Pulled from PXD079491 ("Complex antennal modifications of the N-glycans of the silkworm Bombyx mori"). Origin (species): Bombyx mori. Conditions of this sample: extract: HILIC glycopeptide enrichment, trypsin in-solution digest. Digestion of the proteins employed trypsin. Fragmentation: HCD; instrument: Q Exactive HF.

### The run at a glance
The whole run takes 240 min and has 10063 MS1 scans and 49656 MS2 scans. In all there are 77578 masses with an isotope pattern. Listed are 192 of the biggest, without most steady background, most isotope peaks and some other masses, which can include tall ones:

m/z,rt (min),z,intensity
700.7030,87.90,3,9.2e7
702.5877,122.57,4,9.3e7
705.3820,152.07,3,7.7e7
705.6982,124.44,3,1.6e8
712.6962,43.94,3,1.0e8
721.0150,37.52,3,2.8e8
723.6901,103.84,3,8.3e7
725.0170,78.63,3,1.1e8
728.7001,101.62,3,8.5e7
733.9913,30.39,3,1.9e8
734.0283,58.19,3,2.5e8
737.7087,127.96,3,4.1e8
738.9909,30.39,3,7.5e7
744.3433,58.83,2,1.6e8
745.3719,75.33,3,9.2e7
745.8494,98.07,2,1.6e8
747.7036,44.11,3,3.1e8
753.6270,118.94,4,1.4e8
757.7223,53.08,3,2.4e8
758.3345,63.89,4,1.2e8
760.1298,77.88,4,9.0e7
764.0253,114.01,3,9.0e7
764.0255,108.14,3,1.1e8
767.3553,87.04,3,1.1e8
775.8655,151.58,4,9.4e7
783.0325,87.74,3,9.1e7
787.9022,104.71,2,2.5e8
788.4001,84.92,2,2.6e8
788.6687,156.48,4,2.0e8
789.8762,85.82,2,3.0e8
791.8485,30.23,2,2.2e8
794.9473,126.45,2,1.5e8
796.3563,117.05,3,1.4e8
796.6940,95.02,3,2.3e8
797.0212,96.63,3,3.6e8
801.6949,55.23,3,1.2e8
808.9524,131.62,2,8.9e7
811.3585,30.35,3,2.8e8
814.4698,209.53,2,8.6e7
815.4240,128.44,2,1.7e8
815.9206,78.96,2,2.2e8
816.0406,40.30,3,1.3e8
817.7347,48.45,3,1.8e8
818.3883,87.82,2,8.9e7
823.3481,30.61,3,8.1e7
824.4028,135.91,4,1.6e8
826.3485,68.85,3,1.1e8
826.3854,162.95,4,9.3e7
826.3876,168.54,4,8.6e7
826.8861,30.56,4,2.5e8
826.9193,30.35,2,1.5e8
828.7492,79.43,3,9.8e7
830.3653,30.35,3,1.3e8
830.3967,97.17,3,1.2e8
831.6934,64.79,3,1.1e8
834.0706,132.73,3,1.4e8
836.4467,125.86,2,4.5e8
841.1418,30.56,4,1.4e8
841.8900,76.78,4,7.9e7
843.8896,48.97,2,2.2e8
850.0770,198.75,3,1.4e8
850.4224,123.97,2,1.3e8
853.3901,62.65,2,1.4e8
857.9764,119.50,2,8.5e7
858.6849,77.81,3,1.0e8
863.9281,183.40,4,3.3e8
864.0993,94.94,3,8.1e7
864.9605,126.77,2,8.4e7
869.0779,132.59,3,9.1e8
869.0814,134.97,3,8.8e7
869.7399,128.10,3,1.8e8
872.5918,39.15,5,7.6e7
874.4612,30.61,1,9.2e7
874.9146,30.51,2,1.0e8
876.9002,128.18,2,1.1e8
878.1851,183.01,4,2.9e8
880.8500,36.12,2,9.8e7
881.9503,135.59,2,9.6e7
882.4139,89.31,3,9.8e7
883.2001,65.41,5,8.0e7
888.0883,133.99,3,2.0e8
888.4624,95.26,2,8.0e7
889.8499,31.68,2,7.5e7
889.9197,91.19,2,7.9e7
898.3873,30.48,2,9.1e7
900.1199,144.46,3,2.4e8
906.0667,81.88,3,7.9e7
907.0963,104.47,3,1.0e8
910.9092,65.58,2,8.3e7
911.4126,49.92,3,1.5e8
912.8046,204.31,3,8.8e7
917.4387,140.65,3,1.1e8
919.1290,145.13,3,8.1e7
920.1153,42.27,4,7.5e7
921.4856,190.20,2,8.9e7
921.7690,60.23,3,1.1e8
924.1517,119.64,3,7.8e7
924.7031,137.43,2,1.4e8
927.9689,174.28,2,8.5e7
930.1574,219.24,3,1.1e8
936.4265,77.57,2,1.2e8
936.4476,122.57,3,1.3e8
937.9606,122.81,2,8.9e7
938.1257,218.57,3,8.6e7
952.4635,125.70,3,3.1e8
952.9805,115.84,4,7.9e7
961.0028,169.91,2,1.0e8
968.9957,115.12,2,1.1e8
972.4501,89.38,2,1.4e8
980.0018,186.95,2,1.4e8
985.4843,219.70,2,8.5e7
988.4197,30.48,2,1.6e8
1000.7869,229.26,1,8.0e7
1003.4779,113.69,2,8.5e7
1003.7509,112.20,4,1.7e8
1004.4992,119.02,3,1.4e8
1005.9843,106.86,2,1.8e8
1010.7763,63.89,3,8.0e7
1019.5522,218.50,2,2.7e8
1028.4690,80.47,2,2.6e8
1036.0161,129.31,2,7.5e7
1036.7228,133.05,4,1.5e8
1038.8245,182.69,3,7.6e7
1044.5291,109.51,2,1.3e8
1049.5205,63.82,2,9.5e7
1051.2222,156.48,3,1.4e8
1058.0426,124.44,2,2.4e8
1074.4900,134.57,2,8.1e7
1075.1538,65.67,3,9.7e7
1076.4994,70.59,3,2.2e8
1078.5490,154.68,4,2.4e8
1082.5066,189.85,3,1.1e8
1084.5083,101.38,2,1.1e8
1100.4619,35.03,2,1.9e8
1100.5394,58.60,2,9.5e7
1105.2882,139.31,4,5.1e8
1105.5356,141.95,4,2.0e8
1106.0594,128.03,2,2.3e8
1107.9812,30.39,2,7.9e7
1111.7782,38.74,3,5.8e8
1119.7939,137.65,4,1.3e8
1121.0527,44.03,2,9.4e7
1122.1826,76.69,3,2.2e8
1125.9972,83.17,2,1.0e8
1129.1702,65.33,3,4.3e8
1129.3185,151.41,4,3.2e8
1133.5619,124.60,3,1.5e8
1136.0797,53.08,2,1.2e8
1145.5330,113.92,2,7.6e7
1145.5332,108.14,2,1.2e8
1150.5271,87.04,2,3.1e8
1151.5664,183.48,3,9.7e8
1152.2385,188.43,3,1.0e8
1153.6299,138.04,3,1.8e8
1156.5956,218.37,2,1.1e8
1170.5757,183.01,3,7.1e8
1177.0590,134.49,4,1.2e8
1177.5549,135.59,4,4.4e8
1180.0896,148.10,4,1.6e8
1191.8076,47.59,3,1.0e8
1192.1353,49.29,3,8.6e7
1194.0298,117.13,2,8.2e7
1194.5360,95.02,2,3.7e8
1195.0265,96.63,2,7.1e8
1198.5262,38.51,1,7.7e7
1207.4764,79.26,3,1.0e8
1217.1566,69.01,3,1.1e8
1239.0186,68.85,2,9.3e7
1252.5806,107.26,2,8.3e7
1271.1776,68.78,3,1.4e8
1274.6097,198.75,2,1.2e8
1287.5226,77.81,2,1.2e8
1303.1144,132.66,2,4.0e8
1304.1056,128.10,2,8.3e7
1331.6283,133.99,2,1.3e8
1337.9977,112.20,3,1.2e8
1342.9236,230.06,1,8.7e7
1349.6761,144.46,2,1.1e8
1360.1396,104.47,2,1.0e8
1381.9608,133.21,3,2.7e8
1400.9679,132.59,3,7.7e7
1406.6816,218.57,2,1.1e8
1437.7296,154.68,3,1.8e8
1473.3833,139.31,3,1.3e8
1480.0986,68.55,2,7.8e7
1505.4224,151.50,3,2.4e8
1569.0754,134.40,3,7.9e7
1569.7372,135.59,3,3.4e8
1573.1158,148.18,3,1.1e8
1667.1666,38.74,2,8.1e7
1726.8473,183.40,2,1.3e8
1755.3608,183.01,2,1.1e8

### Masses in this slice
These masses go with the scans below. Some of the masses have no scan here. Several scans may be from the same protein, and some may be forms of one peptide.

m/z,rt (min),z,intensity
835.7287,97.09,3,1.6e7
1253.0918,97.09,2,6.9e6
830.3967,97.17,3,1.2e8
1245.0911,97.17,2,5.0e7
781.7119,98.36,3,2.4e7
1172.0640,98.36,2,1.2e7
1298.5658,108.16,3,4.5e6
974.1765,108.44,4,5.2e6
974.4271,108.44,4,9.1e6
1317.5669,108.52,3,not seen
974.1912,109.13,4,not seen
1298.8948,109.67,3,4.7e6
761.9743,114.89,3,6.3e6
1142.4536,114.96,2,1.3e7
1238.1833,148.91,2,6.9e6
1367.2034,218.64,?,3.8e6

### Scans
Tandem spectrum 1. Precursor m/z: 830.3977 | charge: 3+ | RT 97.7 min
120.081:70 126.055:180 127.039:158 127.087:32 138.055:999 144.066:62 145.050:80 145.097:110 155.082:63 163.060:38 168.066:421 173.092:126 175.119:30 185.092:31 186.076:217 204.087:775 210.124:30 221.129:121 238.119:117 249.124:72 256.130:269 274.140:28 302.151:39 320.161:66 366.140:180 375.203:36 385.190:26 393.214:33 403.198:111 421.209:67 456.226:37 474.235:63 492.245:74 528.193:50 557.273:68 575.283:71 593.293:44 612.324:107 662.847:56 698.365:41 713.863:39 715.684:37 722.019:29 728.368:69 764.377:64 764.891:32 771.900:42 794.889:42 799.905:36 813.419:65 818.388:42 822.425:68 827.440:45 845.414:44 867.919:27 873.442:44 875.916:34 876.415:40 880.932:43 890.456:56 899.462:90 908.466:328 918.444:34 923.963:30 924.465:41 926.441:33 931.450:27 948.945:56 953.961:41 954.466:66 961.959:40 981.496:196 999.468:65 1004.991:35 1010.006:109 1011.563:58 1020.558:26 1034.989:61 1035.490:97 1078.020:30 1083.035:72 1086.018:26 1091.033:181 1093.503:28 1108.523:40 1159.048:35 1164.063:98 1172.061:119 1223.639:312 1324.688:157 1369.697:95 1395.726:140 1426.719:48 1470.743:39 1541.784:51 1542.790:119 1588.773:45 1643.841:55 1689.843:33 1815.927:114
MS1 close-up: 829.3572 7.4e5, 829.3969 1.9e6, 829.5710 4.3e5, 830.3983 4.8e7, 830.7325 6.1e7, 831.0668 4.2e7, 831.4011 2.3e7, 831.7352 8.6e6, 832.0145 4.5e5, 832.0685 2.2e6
Interpretation: ATTFATPDAIVHVN(+876.32)R [90%]
Protein: Hemolin (A0A8R2R6D9)
Annotation: imm(F) at 120.081, oxonium HexNAc fragment at 138.055, oxonium HexNAc fragment at 144.066, a2 at 145.097, b2-H2O at 155.082, oxonium HexNAc-2H2O at 168.066, b2 at 173.092, y1 at 175.119, oxonium HexNAc-H2O at 186.076, oxonium HexNAc at 204.087, internal TF-CO at 221.129, internal TF at 249.124, b3-H2O at 256.130, b3 at 274.140, internal TFA-H2O at 302.151, internal TFA at 320.161, oxonium HexHexNAc at 366.140, a4 at 393.214, b4-H2O at 403.198, b4 at 421.209, b5-H2O at 474.235, b5 at 492.245, oxonium Hex2HexNAc at 528.193, b6-H2O at 575.283, b6 at 593.293, b13 2+ at 662.847, b9 at 876.415, Y1 2+ at 908.466, Y1+Fuc 2+ at 981.496, Y2 2+ at 1010.006, y9 at 1020.558, Y2+Fuc 2+ at 1083.035, Y3 2+ at 1091.033, Y4 2+ at 1172.061, b13 at 1324.688, Y1 at 1815.927

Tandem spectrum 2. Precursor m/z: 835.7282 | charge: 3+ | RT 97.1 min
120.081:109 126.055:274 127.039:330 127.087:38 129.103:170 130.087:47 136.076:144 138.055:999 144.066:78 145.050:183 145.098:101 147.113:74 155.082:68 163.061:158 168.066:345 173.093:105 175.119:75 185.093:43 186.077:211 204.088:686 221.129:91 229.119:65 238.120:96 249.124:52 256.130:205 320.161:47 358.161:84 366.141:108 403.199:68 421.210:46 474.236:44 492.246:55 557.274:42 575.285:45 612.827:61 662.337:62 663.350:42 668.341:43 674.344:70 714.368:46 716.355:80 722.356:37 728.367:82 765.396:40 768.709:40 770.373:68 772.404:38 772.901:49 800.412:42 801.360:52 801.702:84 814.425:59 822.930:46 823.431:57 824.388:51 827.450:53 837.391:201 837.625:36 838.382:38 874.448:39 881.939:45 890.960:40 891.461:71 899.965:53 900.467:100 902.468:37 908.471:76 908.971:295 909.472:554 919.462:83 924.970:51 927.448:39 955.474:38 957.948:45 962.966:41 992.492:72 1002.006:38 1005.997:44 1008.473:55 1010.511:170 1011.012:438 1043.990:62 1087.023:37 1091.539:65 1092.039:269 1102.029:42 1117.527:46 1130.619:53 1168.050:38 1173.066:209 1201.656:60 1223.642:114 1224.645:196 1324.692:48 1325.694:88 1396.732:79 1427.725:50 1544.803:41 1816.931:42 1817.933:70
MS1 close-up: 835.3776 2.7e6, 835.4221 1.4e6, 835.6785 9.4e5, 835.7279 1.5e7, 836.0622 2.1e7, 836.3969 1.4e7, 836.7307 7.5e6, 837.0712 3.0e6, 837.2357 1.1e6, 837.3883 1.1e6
Interpretation: no peptide assigned

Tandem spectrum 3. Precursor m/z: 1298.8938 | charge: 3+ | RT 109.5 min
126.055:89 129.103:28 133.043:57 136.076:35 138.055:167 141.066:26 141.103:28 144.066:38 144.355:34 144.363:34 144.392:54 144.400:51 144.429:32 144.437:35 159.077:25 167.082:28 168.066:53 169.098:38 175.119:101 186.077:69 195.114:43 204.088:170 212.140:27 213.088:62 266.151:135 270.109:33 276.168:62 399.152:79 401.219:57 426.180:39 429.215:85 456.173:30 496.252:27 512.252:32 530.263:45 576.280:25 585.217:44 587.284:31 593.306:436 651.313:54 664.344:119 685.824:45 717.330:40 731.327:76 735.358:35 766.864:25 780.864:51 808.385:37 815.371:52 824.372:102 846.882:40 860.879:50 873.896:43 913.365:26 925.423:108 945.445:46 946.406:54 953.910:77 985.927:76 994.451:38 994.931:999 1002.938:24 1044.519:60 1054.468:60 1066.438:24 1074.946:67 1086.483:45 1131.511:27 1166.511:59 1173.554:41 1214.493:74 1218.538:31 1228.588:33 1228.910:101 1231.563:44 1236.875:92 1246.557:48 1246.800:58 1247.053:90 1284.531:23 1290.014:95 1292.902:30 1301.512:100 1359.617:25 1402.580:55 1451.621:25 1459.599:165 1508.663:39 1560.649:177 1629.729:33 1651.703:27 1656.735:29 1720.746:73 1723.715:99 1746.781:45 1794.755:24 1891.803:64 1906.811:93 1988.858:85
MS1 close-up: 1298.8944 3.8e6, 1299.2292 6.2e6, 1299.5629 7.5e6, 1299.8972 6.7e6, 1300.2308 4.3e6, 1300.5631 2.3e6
Interpretation: ADPN(+0.98)GEGPAALHVEQC(+57.02)VC(+57.02)PPAYTGTSC(+57.02)ETC(+57.02)APGYTR [95%]
Protein: Hemolin (A0A8R2R6D9)
Annotation: imm(C(cam)) at 133.043, imm(Y) at 136.076, internal PA-CO at 141.103, a2 at 159.077, internal PA at 169.098, y1 at 175.119, internal PP at 195.114, internal DP at 213.088, internal PPA at 266.151, internal PN(+0.98)G at 270.109, y2 at 276.168, b4 at 399.152, internal C(+57.02)PPA at 426.180, internal PPAY at 429.215, b5 at 456.173, y4 at 496.252, internal PPAYT at 530.263, y5-NH3 at 576.280, b6 at 585.217, internal PPAYTG at 587.284, y5 at 593.306, y6 at 664.344, y7 at 824.372, b17 2+ at 873.896, y8 at 925.423, y17 2+ at 946.406, b18 2+ at 953.910, y18-H2O 2+ at 985.927, b11 at 994.451, y18 2+ at 994.931, y9 at 1054.468, y19-NH3 2+ at 1066.438, y19 2+ at 1074.946, b21 2+ at 1086.483, b12 at 1131.511, y10 at 1214.493, b23 2+ at 1218.538, y34 3+ at 1236.875, b24 2+ at 1247.053, b14 at 1359.617, y12 at 1402.580, y13 at 1459.599, y14 at 1560.649, y15 at 1723.715, b17 at 1746.781, y16 at 1794.755, y17 at 1891.803, b18 at 1906.811, y18 at 1988.858

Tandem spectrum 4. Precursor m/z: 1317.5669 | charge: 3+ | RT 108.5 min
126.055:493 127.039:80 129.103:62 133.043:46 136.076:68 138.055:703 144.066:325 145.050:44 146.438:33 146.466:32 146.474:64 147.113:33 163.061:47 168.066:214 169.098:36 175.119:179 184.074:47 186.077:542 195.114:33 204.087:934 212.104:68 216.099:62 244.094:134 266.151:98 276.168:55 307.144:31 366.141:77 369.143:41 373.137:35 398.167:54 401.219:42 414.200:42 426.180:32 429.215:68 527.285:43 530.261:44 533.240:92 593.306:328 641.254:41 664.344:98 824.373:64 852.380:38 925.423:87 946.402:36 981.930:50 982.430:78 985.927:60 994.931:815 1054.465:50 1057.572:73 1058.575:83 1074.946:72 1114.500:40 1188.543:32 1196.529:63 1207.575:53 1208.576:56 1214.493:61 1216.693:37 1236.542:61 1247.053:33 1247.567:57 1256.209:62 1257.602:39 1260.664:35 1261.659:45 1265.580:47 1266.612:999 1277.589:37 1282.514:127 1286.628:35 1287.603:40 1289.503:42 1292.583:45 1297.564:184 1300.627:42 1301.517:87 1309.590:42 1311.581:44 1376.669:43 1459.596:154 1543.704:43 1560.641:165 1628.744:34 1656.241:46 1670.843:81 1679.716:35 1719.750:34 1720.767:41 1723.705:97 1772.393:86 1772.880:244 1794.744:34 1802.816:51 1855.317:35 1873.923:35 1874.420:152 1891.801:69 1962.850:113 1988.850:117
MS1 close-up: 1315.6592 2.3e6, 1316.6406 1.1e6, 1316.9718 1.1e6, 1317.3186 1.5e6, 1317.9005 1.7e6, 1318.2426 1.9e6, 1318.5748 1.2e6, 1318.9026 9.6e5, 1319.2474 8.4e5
Relative to scan 3, this peptide measures about 56.02 Da heavier. Recurring here: that scan's y14, y15, y16, y17, y17 2+, y18, y18 2+ and y19 2+. Shifted by that mass, divided by the ion's charge: that scan's b17 to 1802.816, b18 to 1962.850, b18 2+ to 981.930, b21 2+ to 1114.500.
Interpretation: (+57.02)-ADPNGEGPAALHVEQC(+57.02)VC(+57.02)PPAYTGTSC(+57.02)ETC(+57.02)APGYTR [55%]; alternatively ADPNGEGPAALH(+57.02)VEQC(+57.02)VC(+57.02)PPAYTGTSC(+57.02)ETC(+57.02)APGYTR [5%]; alternatively AD(+57.02)PNGEGPAALHVEQC(+57.02)VC(+57.02)PPAYTGTSC(+57.02)ETC(+57.02)APGYTR [5%]
Protein: Hemolin (A0A8R2R6D9), if the peptide is right
Annotation (best match): imm(C(cam)) at 133.043, imm(Y) at 136.076, y1 at 175.119, a2 at 216.099, b2 at 244.094, internal PPA at 266.151, y2 at 276.168, internal PNGE at 398.167, internal C(+57.02)PPA at 426.180, internal PPAY at 429.215, internal PPAYT at 530.261, y5 at 593.306, b6 at 641.254, y6 at 664.344, y7 at 824.373, b16 2+ at 852.380, y8 at 925.423, y17 2+ at 946.402, b18 2+ at 981.930, b18 2+ isotope at 982.430, y18-H2O 2+ at 985.927, y18 2+ at 994.931, y9 at 1054.465, y19 2+ at 1074.946, b21 2+ at 1114.500, y10 at 1214.493, y34 3+ at 1236.542, b13 at 1286.628, y11 at 1301.517, y13 at 1459.596, b15 at 1543.704, y14 at 1560.641, b31 2+ at 1679.716, y15 at 1723.705, y16 at 1794.744, b17 at 1802.816, y17 at 1891.801, b18 at 1962.850, y18 at 1988.850

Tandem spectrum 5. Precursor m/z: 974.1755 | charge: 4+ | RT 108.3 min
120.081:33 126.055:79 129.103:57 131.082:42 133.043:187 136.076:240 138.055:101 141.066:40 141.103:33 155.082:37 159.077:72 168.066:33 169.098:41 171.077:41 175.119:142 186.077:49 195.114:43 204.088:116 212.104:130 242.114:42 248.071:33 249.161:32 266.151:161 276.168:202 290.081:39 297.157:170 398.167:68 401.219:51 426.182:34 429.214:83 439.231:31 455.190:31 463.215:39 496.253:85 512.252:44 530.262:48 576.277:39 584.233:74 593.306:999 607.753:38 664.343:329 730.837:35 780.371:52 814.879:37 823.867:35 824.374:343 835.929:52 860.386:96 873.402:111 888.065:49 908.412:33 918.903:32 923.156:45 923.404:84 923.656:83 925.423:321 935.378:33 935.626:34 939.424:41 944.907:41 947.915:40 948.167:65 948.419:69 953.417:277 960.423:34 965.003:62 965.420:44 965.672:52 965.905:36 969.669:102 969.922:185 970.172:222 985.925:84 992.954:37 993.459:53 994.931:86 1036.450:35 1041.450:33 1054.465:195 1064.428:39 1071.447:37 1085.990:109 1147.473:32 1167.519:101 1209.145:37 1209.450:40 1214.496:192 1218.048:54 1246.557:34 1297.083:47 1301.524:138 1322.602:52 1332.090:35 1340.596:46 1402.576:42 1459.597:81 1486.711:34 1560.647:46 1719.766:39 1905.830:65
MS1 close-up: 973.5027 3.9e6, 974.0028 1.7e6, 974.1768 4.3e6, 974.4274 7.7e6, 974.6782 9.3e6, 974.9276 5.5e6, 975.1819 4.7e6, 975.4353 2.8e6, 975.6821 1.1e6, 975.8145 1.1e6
Compared with scan 3, this peptide measures about 0.99 Da lighter. Shared peaks include scan 3's y7, y8, y9, y10, y12, y13, y14 and y18 2+. Shifted by that mass, divided by the ion's charge: scan 3's b4 to 398.167, b5 to 455.190, b6 to 584.233, b11 to 993.459, b17 2+ to 873.402.
Interpretation: ADPNGEGPAALHVEQC(+57.02)VC(+57.02)PPAYTGTSC(+57.02)ETC(+57.02)APGYTR [99%]
Protein: Hemolin (A0A8R2R6D9)
Annotation: imm(C(cam)) at 133.043, imm(Y) at 136.076, internal PA-CO at 141.103, internal GP at 155.082, a2 at 159.077, internal PA at 169.098, y1 at 175.119, internal PP at 195.114, internal PN at 212.104, internal SC(+57.02) at 248.071, internal PPA at 266.151, y2 at 276.168, internal C(+57.02)E at 290.081, y5 2+ at 297.157, b4 at 398.167, internal C(+57.02)PPA at 426.182, internal PPAY at 429.214, y3 at 439.231, b5 at 455.190, y8 2+ at 463.215, y4 at 496.253, internal PPAYT at 530.262, y5-NH3 at 576.277, b6 at 584.233, y5 at 593.306, y10 2+ at 607.753, y6 at 664.343, b16 2+ at 823.867, y7 at 824.374, b17 2+ at 873.402, y8 at 925.423, b18-NH3 2+ at 944.907, b18 2+ at 953.417, precursor-H2O 4+ at 969.669, precursor-NH3 4+ at 969.922, precursor-NH3 4+ isotope at 970.172, y18-H2O 2+ at 985.925, b11 at 993.459, y18 2+ at 994.931, y9-H2O at 1036.450, y9 at 1054.465, b21 2+ at 1085.990, b22 2+ at 1167.519, y10 at 1214.496, b23 2+ at 1218.048, b24 2+ at 1246.557, b25 2+ at 1297.083, y11 at 1301.524, b26-NH3 2+ at 1332.090, b26 2+ at 1340.596, y12 at 1402.576, y13 at 1459.597, y14 at 1560.647, b18 at 1905.830

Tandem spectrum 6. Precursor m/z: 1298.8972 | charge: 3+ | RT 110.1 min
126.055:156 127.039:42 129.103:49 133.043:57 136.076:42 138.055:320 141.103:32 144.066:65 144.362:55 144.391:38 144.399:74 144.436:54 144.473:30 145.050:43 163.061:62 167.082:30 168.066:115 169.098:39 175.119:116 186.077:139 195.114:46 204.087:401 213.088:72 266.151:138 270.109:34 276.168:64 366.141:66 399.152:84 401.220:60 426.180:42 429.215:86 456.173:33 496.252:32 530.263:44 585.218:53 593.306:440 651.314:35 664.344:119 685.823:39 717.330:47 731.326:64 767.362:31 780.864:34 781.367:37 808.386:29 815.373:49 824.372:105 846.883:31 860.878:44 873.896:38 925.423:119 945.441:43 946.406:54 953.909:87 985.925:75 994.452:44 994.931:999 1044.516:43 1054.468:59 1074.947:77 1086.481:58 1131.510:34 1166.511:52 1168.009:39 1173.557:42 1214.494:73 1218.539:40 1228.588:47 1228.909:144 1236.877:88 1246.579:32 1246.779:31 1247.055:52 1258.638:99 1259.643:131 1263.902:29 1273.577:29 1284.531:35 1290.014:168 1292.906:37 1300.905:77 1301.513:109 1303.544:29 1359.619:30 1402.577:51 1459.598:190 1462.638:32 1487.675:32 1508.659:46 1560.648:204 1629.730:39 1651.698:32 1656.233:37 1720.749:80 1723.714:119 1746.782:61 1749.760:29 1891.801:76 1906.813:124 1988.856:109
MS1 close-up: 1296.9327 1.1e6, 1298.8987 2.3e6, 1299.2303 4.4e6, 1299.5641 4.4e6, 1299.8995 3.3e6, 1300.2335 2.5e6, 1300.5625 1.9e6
Same precursor as scan 3. Recurring here: that scan's y14, y15, y17, y17 2+, y18, y18 2+, y19 2+ and y34 3+.
Interpretation: ADPN(+0.98)GEGPAALHVEQC(+57.02)VC(+57.02)PPAYTGTSC(+57.02)ETC(+57.02)APGYTR [95%]
Protein: Hemolin (A0A8R2R6D9)
Annotation: imm(C(cam)) at 133.043, imm(Y) at 136.076, internal PA-CO at 141.103, internal PA at 169.098, y1 at 175.119, internal PP at 195.114, internal DP at 213.088, internal PPA at 266.151, internal PN(+0.98)G at 270.109, y2 at 276.168, b4 at 399.152, internal C(+57.02)PPA at 426.180, internal PPAY at 429.215, b5 at 456.173, y4 at 496.252, internal PPAYT at 530.263, b6 at 585.218, y5 at 593.306, y6 at 664.344, y7 at 824.372, b17 2+ at 873.896, y8 at 925.423, y17 2+ at 946.406, b18 2+ at 953.909, y18-H2O 2+ at 985.925, b11 at 994.452, y18 2+ at 994.931, y9 at 1054.468, y19 2+ at 1074.947, b21 2+ at 1086.481, b12 at 1131.510, b22 2+ at 1168.009, y10 at 1214.494, b23 2+ at 1218.539, y34 3+ at 1236.877, b24 2+ at 1247.055, b14 at 1359.619, y12 at 1402.577, y13 at 1459.598, b15 at 1487.675, y14 at 1560.648, b31 2+ at 1651.698, y15 at 1723.714, b17 at 1746.782, y17 at 1891.801, b18 at 1906.813, y18 at 1988.856

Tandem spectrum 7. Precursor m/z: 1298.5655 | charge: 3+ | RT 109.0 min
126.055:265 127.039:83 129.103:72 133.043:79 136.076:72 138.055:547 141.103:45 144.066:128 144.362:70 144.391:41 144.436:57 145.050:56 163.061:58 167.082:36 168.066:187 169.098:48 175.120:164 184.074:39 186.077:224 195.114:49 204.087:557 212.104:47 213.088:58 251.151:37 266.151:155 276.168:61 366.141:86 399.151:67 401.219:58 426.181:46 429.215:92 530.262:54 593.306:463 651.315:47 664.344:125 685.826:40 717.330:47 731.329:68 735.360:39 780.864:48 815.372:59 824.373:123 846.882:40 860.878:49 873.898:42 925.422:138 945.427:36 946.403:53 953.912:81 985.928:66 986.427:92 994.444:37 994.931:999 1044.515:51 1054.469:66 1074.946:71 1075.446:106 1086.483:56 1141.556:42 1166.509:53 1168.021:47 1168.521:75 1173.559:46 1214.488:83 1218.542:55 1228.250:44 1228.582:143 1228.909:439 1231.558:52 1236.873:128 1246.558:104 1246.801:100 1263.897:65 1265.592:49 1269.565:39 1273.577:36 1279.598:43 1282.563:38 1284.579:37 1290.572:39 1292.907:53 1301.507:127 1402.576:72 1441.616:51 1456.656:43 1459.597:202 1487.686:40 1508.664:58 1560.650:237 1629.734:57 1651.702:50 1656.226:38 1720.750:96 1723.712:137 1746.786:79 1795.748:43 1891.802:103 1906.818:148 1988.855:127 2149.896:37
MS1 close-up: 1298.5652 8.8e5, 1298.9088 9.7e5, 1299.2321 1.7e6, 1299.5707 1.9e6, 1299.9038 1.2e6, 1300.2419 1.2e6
Same neutral mass as scan 5, at another charge. Shared peaks include scan 5's y7, y8, y9, y10, y12, y13, y14 and y18 2+.
Interpretation: ADPNGEGPAALHVEQC(+57.02)VC(+57.02)PPAYTGTSC(+57.02)ETC(+57.02)APGYTR [90%]
Protein: Hemolin (A0A8R2R6D9)
Annotation: imm(C(cam)) at 133.043, imm(Y) at 136.076, y1 at 175.120, internal PPA at 266.151, y2 at 276.168, internal C(+57.02)PPA at 426.181, internal PPAY at 429.215, internal PPAYT at 530.262, y5 at 593.306, y6 at 664.344, y7 at 824.373, y8 at 925.422, y17 2+ at 946.403, y18-H2O 2+ at 985.928, y18-H2O 2+ isotope at 986.427, y18 2+ at 994.931, y9 at 1054.469, y19 2+ at 1074.946, y19 2+ isotope at 1075.446, y10 at 1214.488, b24 2+ at 1246.558, y12 at 1402.576, y13 at 1459.597, y14 at 1560.650, y15 at 1723.712, y17 at 1891.802, y18 at 1988.855

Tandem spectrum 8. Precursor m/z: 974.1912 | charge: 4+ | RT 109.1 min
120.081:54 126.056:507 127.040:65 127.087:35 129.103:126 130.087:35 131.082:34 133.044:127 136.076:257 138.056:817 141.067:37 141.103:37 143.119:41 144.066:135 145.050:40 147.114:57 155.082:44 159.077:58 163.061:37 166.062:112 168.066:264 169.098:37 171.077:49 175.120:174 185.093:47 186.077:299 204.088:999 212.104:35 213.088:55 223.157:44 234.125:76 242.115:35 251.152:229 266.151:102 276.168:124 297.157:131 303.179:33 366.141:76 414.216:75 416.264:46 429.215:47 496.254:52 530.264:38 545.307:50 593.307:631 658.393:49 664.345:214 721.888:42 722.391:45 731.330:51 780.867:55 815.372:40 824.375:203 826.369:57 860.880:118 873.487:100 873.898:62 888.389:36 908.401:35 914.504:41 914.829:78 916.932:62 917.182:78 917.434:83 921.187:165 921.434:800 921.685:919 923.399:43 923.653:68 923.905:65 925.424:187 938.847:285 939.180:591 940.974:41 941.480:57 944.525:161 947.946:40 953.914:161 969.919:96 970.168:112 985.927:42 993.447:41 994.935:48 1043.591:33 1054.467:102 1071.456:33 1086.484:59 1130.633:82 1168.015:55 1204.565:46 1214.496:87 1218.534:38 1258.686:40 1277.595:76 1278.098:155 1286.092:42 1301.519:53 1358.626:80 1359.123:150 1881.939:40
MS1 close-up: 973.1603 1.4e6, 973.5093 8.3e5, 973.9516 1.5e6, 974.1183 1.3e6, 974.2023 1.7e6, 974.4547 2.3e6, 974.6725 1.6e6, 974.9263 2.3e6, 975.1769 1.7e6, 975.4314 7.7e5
Same neutral mass as scan 7, in a different charge state and at about the same time. Shared peaks include scan 7's y2, y5, y6, y7, y8, y9, y10 and y18 2+.
Interpretation: ADPNGEGPAALHVEQC(+57.02)VC(+57.02)PPAYTGTSC(+57.02)ETC(+57.02)APGYTR [90%]
Protein: Hemolin (A0A8R2R6D9)
Annotation: imm(C(cam)) at 133.044, imm(Y) at 136.076, a2 at 159.077, y1 at 175.120, internal PPA at 266.151, y2 at 276.168, y5 2+ at 297.157, internal PPAY at 429.215, y4 at 496.254, internal PPAYT at 530.264, y5 at 593.307, y6 at 664.345, y7 at 824.375, y8-NH3 at 908.401, y8 at 925.424, precursor-NH3 4+ at 969.919, precursor-NH3 4+ isotope at 970.168, y18-H2O 2+ at 985.927, y18 2+ at 994.935, y9 at 1054.467, y10 at 1214.496

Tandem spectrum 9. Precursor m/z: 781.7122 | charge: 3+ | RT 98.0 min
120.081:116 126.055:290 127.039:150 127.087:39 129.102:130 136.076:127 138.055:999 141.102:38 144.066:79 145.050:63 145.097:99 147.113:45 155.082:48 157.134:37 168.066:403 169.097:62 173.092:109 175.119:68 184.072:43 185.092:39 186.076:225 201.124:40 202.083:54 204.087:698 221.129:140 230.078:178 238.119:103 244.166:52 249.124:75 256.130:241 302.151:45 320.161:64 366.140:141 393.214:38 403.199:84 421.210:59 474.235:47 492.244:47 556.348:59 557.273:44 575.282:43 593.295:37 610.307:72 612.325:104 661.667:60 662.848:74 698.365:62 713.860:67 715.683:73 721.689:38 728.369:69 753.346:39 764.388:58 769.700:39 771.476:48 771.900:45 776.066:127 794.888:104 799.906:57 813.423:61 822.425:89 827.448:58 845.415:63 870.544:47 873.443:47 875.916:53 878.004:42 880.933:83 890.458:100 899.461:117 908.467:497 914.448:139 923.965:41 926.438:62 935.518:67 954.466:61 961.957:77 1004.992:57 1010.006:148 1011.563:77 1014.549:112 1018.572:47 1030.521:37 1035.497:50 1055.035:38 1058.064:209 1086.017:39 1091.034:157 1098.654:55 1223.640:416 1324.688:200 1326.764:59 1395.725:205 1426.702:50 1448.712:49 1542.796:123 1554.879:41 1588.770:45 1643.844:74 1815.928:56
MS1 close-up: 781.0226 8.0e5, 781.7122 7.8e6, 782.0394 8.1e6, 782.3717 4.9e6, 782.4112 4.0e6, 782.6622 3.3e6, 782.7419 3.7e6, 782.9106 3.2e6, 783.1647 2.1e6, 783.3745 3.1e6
Interpretation: ATTFATPDAIVHVN(+730.26)R [90%]
Protein: Hemolin (A0A8R2R6D9)
Annotation: imm(F) at 120.081, oxonium HexNAc fragment at 138.055, oxonium HexNAc fragment at 144.066, a2 at 145.097, b2-H2O at 155.082, oxonium HexNAc-2H2O at 168.066, b2 at 173.092, y1 at 175.119, oxonium HexNAc-H2O at 186.076, oxonium HexNAc at 204.087, internal TF-CO at 221.129, internal TF at 249.124, b3-H2O at 256.130, internal TFA-H2O at 302.151, internal TFA at 320.161, oxonium HexHexNAc at 366.140, a4 at 393.214, b4-H2O at 403.199, b4 at 421.210, b5-H2O at 474.235, b5 at 492.244, b6-H2O at 575.282, b6 at 593.295, b13 2+ at 662.848, Y1 2+ at 908.467, Y2 2+ at 1010.006, Y3 2+ at 1091.034, b13 at 1324.688, Y1 at 1815.928

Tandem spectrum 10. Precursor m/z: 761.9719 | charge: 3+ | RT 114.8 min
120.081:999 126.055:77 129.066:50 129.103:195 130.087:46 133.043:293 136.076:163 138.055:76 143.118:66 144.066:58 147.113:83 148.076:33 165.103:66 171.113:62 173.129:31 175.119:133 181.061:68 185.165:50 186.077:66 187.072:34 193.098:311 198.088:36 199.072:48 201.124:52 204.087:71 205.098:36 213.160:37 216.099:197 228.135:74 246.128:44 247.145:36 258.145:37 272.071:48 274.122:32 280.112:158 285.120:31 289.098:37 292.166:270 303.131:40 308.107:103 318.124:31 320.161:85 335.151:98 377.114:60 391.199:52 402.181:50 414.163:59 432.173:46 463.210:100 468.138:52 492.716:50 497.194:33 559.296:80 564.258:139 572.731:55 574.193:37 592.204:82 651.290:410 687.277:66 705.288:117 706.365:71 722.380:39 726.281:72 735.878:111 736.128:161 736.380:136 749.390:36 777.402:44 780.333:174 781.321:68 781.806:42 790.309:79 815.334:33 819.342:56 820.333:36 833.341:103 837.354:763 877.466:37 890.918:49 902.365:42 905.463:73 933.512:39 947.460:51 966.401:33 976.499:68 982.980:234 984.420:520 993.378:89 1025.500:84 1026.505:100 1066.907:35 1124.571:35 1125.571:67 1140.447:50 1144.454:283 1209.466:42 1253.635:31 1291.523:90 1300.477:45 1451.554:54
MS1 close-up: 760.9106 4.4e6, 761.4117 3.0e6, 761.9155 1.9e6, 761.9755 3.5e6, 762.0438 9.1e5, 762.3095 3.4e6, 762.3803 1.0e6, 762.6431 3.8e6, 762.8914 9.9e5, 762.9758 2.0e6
Interpretation: SQSEC(+57.02)IQC(+57.02)FC(+57.02)FGESTQC(+57.02)R [99%]
Protein: Hemolin (A0A8R2R6D9)
Annotation: imm(F) at 120.081, imm(C(cam)) at 133.043, y1 at 175.119, internal GE at 187.072, b2-H2O at 198.088, b2-NH3 at 199.072, internal FG at 205.098, b2 at 216.099, y4-NH3 2+ at 274.122, internal C(+57.02)F-CO at 280.112, b3-H2O at 285.120, internal QC(+57.02) at 289.098, b3 at 303.131, internal C(+57.02)F at 308.107, y2-NH3 at 318.124, y2 at 335.151, internal SEC(+57.02) at 377.114, internal C(+57.02)IQ at 402.181, b4-H2O at 414.163, b4 at 432.173, y3 at 463.210, internal C(+57.02)FC(+57.02) at 468.138, y8 2+ at 492.716, y4 at 564.258, y9 2+ at 572.731, b5-H2O at 574.193, b5 at 592.204, y5 at 651.290, b6-H2O at 687.277, b6 at 705.288, y11 2+ at 726.281, y6 at 780.333, y12 2+ at 790.309, b7-H2O at 815.334, y7-H2O at 819.342, y7-NH3 at 820.333, b7 at 833.341, y7 at 837.354, y8 at 984.420, b8 at 993.378, b9 at 1140.447, y9 at 1144.454, y10 at 1291.523, b10 at 1300.477, y11 at 1451.554

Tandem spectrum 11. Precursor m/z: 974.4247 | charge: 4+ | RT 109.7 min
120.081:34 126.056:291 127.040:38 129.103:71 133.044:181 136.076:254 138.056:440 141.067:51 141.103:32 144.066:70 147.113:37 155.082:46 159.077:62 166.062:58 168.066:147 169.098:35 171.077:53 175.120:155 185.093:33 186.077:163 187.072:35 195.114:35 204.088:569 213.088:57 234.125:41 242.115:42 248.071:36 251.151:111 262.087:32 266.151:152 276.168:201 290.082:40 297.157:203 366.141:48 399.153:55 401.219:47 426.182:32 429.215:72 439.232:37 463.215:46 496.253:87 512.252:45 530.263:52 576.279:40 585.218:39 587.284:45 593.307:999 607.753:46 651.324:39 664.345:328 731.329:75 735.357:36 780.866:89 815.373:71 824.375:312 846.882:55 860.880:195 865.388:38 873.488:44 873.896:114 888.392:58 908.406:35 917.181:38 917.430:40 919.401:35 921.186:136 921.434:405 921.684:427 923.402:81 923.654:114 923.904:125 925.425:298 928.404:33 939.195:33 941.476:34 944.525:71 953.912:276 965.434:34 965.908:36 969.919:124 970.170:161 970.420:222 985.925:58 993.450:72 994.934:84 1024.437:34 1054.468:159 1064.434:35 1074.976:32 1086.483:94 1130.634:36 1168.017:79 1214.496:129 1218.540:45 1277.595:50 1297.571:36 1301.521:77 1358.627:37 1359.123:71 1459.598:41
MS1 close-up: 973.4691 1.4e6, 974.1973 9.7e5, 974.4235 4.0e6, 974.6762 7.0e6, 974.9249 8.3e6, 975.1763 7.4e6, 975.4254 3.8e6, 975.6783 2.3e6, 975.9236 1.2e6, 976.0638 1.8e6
Same neutral mass as scan 6, at another charge and at about the same time. The peaks in common include scan 6's y5, y6, y7, y8, y9, y10, y13 and y18 2+.
Interpretation: ADPN(+0.98)GEGPAALHVEQC(+57.02)VC(+57.02)PPAYTGTSC(+57.02)ETC(+57.02)APGYTR [99%]
Protein: Hemolin (A0A8R2R6D9)
Annotation: imm(C(cam)) at 133.044, imm(Y) at 136.076, internal PA-CO at 141.103, internal GP at 155.082, a2 at 159.077, internal PA at 169.098, y1 at 175.120, internal DP-CO at 185.093, b2 at 187.072, internal PP at 195.114, internal DP at 213.088, internal SC(+57.02) at 248.071, internal LH at 251.151, internal TC(+57.02) at 262.087, internal PPA at 266.151, y2 at 276.168, internal C(+57.02)E at 290.082, y5 2+ at 297.157, b4 at 399.153, internal C(+57.02)PPA at 426.182, internal PPAY at 429.215, y3 at 439.232, y8 2+ at 463.215, y4 at 496.253, internal PPAYT at 530.263, y5-NH3 at 576.279, b6 at 585.218, internal PPAYTG at 587.284, y5 at 593.307, y10 2+ at 607.753, y6 at 664.345, y7 at 824.375, b17-NH3 2+ at 865.388, b17 2+ at 873.896, y8-NH3 at 908.406, y8 at 925.425, b18 2+ at 953.912, precursor-H2O 4+ at 969.919, precursor-NH3 4+ at 970.170, precursor-NH3 4+ isotope at 970.420, y18-H2O 2+ at 985.925, y18 2+ at 994.934, y9 at 1054.468, b21 2+ at 1086.483, b22 2+ at 1168.017, y10 at 1214.496, b23 2+ at 1218.540, b25 2+ at 1297.571, y11 at 1301.521, y13 at 1459.598

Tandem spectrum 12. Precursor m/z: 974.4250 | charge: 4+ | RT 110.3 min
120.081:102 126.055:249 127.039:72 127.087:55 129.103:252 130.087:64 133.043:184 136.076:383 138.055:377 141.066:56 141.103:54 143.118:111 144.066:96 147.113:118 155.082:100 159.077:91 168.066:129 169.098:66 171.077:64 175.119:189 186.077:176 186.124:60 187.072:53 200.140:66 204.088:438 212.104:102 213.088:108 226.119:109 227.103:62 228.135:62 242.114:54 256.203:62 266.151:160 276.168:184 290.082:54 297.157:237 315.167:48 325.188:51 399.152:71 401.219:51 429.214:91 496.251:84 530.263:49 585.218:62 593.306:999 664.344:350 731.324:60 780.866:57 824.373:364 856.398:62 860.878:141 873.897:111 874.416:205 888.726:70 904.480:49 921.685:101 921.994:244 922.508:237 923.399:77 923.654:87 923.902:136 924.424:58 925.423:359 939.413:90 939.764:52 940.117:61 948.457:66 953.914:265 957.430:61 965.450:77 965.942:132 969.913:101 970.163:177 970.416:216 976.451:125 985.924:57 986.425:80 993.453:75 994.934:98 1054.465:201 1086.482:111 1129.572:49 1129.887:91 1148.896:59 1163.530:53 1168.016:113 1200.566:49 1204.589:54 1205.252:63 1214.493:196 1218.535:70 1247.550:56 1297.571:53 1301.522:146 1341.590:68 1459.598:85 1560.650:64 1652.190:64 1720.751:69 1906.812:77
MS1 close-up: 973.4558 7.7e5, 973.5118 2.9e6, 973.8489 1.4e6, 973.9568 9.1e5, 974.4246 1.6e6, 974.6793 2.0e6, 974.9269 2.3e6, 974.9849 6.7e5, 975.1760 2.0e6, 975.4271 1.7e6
The same neutral mass as scan 6, at another charge and at about the same time. Recurring here: that scan's y6, y7, y8, y9, y10, y13, y14 and y18 2+.
Interpretation: ADPN(+0.98)GEGPAALHVEQC(+57.02)VC(+57.02)PPAYTGTSC(+57.02)ETC(+57.02)APGYTR [98%]
Protein: Hemolin (A0A8R2R6D9)
Annotation: internal GP-CO at 127.087, imm(C(cam)) at 133.043, imm(Y) at 136.076, internal PA-CO at 141.103, internal GP at 155.082, a2 at 159.077, internal PA at 169.098, y1 at 175.119, b2 at 187.072, internal DP at 213.088, internal GPA at 226.119, internal PPA at 266.151, y2 at 276.168, internal C(+57.02)E at 290.082, y5 2+ at 297.157, b4 at 399.152, internal PPAY at 429.214, y4 at 496.251, internal PPAYT at 530.263, b6 at 585.218, y5 at 593.306, y6 at 664.344, y7 at 824.373, b17 2+ at 873.897, y8 at 925.423, b18 2+ at 953.914, precursor-H2O 4+ at 969.913, precursor-NH3 4+ at 970.163, precursor-NH3 4+ isotope at 970.416, y18-H2O 2+ at 985.924, y18-NH3 2+ at 986.425, y18 2+ at 994.934, y9 at 1054.465, b21 2+ at 1086.482, b22 2+ at 1168.016, y10 at 1214.493, b23 2+ at 1218.535, b25 2+ at 1297.571, y11 at 1301.522, y13 at 1459.598, y14 at 1560.650, b18 at 1906.812

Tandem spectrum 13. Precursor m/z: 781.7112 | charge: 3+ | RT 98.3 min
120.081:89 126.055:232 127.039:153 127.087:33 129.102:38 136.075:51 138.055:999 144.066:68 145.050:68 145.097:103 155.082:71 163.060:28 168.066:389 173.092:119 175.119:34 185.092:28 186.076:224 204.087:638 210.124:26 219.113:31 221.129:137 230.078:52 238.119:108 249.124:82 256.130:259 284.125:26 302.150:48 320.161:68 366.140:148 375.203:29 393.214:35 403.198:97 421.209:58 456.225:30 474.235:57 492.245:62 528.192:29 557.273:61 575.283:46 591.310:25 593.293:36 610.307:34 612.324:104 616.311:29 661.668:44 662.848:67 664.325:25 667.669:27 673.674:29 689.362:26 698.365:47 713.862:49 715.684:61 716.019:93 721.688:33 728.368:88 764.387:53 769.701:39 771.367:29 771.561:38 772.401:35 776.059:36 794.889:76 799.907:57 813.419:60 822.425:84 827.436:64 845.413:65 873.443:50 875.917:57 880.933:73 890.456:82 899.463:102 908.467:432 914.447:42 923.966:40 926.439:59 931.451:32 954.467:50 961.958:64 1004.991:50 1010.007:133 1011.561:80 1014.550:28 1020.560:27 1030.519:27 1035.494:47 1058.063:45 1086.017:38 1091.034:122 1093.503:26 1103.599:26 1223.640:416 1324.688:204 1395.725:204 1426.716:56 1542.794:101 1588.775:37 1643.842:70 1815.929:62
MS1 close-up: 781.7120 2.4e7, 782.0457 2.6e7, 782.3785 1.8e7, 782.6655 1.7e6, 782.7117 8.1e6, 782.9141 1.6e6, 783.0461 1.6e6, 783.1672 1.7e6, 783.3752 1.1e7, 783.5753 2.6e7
Interpretation: ATTFATPDAIVHVN(+730.26)R [90%]
Protein: Hemolin (A0A8R2R6D9)
Annotation: imm(F) at 120.081, oxonium HexNAc fragment at 138.055, oxonium HexNAc fragment at 144.066, a2 at 145.097, b2-H2O at 155.082, oxonium HexNAc-2H2O at 168.066, b2 at 173.092, y1 at 175.119, oxonium HexNAc-H2O at 186.076, oxonium HexNAc at 204.087, internal FA at 219.113, internal TF-CO at 221.129, internal TF at 249.124, b3-H2O at 256.130, internal PDA at 284.125, internal TFA-H2O at 302.150, internal TFA at 320.161, oxonium HexHexNAc at 366.140, a4 at 393.214, b4-H2O at 403.198, b4 at 421.209, b5-H2O at 474.235, b5 at 492.245, oxonium Hex2HexNAc at 528.192, b6-H2O at 575.283, b6 at 593.293, b13 2+ at 662.848, Y2 3+ at 673.674, Y1 2+ at 908.467, Y2 2+ at 1010.007, y9 at 1020.560, Y3 2+ at 1091.034, y10-H2O at 1103.599, b13 at 1324.688, Y1 at 1815.929

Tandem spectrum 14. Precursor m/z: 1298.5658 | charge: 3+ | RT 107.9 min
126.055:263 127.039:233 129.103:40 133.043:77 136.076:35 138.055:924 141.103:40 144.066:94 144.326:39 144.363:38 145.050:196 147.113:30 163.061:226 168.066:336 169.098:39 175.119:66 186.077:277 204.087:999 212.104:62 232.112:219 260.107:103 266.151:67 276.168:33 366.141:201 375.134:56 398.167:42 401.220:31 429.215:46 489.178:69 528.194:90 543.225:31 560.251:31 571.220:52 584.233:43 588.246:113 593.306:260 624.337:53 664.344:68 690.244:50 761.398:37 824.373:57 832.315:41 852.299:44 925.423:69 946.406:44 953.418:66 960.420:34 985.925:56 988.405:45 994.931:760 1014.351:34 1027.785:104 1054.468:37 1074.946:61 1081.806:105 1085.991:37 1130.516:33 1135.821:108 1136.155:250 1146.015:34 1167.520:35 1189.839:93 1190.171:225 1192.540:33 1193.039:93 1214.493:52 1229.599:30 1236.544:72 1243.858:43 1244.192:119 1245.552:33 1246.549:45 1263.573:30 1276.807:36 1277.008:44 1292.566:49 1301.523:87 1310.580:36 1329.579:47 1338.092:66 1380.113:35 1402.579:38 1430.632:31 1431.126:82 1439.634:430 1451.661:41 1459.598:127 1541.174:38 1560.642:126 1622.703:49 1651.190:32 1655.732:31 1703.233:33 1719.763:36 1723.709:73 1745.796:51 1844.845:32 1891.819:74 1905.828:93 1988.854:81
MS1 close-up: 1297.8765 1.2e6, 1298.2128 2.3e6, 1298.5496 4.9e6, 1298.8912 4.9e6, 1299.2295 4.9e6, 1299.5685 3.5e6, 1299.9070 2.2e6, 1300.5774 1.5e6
The same precursor as scan 7. Recurring here: scan 7's y12, y13, y14, y15, y17 2+, y18, y18 2+ and y19 2+.
Interpretation: ADPNGEGPAALHVEQC(+57.02)VC(+57.02)PPAYTGTSC(+57.02)ETC(+57.02)APGYTR [99%]
Protein: Hemolin (A0A8R2R6D9)
Annotation: imm(C(cam)) at 133.043, imm(Y) at 136.076, y1 at 175.119, internal PPA at 266.151, y2 at 276.168, b4 at 398.167, internal PPAY at 429.215, b6 at 584.233, y5 at 593.306, y6 at 664.344, y7 at 824.373, y8 at 925.423, y17 2+ at 946.406, b18 2+ at 953.418, y18-H2O 2+ at 985.925, y18 2+ at 994.931, y9 at 1054.468, y19 2+ at 1074.946, b21 2+ at 1085.991, b12 at 1130.516, b22 2+ at 1167.520, y10 at 1214.493, b13 at 1229.599, y34 3+ at 1236.544, b24 2+ at 1246.549, precursor-H2O 3+ at 1292.566, y11 at 1301.523, y12 at 1402.579, y13 at 1459.598, y14 at 1560.642, b31 2+ at 1651.190, y30 2+ at 1655.732, y15 at 1723.709, b17 at 1745.796, b18 at 1905.828, y18 at 1988.854

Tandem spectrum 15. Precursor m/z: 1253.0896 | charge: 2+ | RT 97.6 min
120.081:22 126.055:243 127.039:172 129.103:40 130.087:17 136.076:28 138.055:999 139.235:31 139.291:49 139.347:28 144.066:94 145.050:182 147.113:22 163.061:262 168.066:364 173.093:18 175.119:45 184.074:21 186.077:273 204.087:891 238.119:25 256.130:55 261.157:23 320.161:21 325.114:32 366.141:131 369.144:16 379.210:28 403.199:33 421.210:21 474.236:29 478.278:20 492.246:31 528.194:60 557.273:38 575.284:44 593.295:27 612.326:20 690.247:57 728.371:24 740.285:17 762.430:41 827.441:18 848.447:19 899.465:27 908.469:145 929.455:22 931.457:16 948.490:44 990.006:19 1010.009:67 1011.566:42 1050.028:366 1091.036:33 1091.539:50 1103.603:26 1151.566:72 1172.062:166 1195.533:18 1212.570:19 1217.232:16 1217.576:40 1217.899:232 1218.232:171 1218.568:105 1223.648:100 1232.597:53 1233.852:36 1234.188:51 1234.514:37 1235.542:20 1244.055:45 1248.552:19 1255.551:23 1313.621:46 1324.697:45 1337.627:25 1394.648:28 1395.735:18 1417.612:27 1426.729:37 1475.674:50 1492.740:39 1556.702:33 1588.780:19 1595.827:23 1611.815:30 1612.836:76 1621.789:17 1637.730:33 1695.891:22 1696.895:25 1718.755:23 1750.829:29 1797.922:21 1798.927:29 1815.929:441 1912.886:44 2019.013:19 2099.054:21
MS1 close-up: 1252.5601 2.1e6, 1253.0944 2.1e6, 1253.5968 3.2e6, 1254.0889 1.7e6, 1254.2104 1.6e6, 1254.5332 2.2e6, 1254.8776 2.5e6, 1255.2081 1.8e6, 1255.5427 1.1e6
Interpretation: ATTFATPDAIVHVN(+892.32)R [90%]
Protein: Hemolin (A0A8R2R6D9)
Annotation: imm(F) at 120.081, oxonium HexNAc fragment at 138.055, oxonium HexNAc fragment at 144.066, oxonium HexNAc-2H2O at 168.066, b2 at 173.093, y1 at 175.119, oxonium HexNAc-H2O at 186.077, oxonium HexNAc at 204.087, b3-H2O at 256.130, internal TFA at 320.161, oxonium HexHexNAc at 366.141, b4-H2O at 403.199, b4 at 421.210, b5-H2O at 474.236, b5 at 492.246, oxonium Hex2HexNAc at 528.194, b6-H2O at 575.284, b6 at 593.295, Y1 2+ at 908.469, Y2 2+ at 1010.009, Y3 2+ at 1091.036, Y3 2+ isotope at 1091.539, y10-H2O at 1103.603, Y4 2+ at 1172.062, b13 at 1324.697, Y0 at 1612.836, Y1 at 1815.929, Y2 at 2019.013

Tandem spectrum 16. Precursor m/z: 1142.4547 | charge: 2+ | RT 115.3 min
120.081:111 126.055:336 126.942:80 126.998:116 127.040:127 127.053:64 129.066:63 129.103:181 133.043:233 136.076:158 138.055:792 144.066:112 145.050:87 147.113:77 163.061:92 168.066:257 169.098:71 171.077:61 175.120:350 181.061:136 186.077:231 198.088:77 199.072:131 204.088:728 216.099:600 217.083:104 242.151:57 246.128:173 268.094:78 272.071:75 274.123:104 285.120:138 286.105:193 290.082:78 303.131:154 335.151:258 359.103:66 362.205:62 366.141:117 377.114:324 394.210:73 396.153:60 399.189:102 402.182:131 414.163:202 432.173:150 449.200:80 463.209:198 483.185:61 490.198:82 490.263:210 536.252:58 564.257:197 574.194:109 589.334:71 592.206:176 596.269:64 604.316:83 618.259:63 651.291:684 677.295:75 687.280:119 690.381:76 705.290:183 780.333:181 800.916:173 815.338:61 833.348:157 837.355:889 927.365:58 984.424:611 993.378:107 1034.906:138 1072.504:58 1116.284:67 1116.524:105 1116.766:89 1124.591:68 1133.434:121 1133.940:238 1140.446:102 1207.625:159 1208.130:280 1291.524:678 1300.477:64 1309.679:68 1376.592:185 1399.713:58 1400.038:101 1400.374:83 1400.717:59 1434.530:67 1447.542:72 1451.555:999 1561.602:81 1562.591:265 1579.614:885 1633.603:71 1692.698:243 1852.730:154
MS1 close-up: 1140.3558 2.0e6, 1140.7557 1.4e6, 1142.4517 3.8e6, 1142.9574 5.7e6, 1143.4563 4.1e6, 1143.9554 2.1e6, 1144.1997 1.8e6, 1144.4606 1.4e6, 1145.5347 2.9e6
The same neutral mass as scan 10, at another charge and at about the same time. Shared peaks include scan 10's y3, y4, y5, y6, y7, y8, y10 and y11.
Interpretation: SQSEC(+57.02)IQC(+57.02)FC(+57.02)FGESTQC(+57.02)R [99%]
Protein: Hemolin (A0A8R2R6D9)
Annotation: imm(F) at 120.081, imm(C(cam)) at 133.043, y1 at 175.120, b2-H2O at 198.088, b2-NH3 at 199.072, b2 at 216.099, internal SE at 217.083, internal IQ at 242.151, internal C(+57.02)I-CO at 246.128, internal EC(+57.02)-H2O at 272.071, internal C(+57.02)I at 274.123, b3-H2O at 285.120, b3-NH3 at 286.105, internal EC(+57.02) at 290.082, b3 at 303.131, y2 at 335.151, internal SEC(+57.02)-H2O at 359.103, internal SEC(+57.02) at 377.114, internal C(+57.02)IQ at 402.182, b4-H2O at 414.163, b4 at 432.173, y3 at 463.209, internal SEC(+57.02)I at 490.198, y4 at 564.257, b5-H2O at 574.194, b5 at 592.206, y5 at 651.291, a6 at 677.295, b6-H2O at 687.280, b6 at 705.290, y6 at 780.333, b7-H2O at 815.338, b7 at 833.348, y7 at 837.355, y8 at 984.424, b8 at 993.378, y16 2+ at 1034.906, precursor-NH3 2+ at 1133.940, b9 at 1140.446, y10 at 1291.524, b10 at 1300.477, y11-NH3 at 1434.530, b11 at 1447.542, y11 at 1451.555, y12-H2O at 1561.602, y12-NH3 at 1562.591, y12 at 1579.614, b13 at 1633.603, y13 at 1692.698, y14 at 1852.730

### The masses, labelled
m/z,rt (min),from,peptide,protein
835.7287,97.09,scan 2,unknown,-
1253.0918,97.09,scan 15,ATTFATPDAIVHVN(+892.32)R,Hemolin (A0A8R2R6D9)
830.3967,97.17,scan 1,ATTFATPDAIVHVN(+876.32)R,Hemolin (A0A8R2R6D9)
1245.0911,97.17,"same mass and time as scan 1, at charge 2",ATTFATPDAIVHVN(+876.32)R,Hemolin (A0A8R2R6D9)
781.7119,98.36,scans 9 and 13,ATTFATPDAIVHVN(+730.26)R,Hemolin (A0A8R2R6D9)
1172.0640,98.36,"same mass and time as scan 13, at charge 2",ATTFATPDAIVHVN(+730.26)R,Hemolin (A0A8R2R6D9)
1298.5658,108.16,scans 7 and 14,ADPNGEGPAALHVEQC(+57.02)VC(+57.02)PPAYTGTSC(+57.02)ETC(+57.02)APGYTR,Hemolin (A0A8R2R6D9)
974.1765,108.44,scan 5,ADPNGEGPAALHVEQC(+57.02)VC(+57.02)PPAYTGTSC(+57.02)ETC(+57.02)APGYTR,Hemolin (A0A8R2R6D9)
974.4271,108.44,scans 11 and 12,ADPN(+0.98)GEGPAALHVEQC(+57.02)VC(+57.02)PPAYTGTSC(+57.02)ETC(+57.02)APGYTR,Hemolin (A0A8R2R6D9)
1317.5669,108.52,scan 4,(+57.02)-ADPNGEGPAALHVEQC(+57.02)VC(+57.02)PPAYTGTSC(+57.02)ETC(+57.02)APGYTR (uncertain),"Hemolin (A0A8R2R6D9), if the peptide is right"
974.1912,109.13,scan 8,ADPNGEGPAALHVEQC(+57.02)VC(+57.02)PPAYTGTSC(+57.02)ETC(+57.02)APGYTR,Hemolin (A0A8R2R6D9)
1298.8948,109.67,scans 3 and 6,ADPN(+0.98)GEGPAALHVEQC(+57.02)VC(+57.02)PPAYTGTSC(+57.02)ETC(+57.02)APGYTR,Hemolin (A0A8R2R6D9)
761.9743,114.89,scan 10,SQSEC(+57.02)IQC(+57.02)FC(+57.02)FGESTQC(+57.02)R,Hemolin (A0A8R2R6D9)
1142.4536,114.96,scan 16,SQSEC(+57.02)IQC(+57.02)FC(+57.02)FGESTQC(+57.02)R,Hemolin (A0A8R2R6D9)
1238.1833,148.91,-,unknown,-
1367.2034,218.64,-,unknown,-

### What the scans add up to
- Scans 1, 3, 5, 6, 7, 8, 9, 10, 11, 12, 13, 14, 15 and 16: 3 peptides of Hemolin (A0A8R2R6D9). These scans cover residues 1382-1396, 1411-1428 and 1987-2022 of its 4079 residues. Scan 4 may belong here too.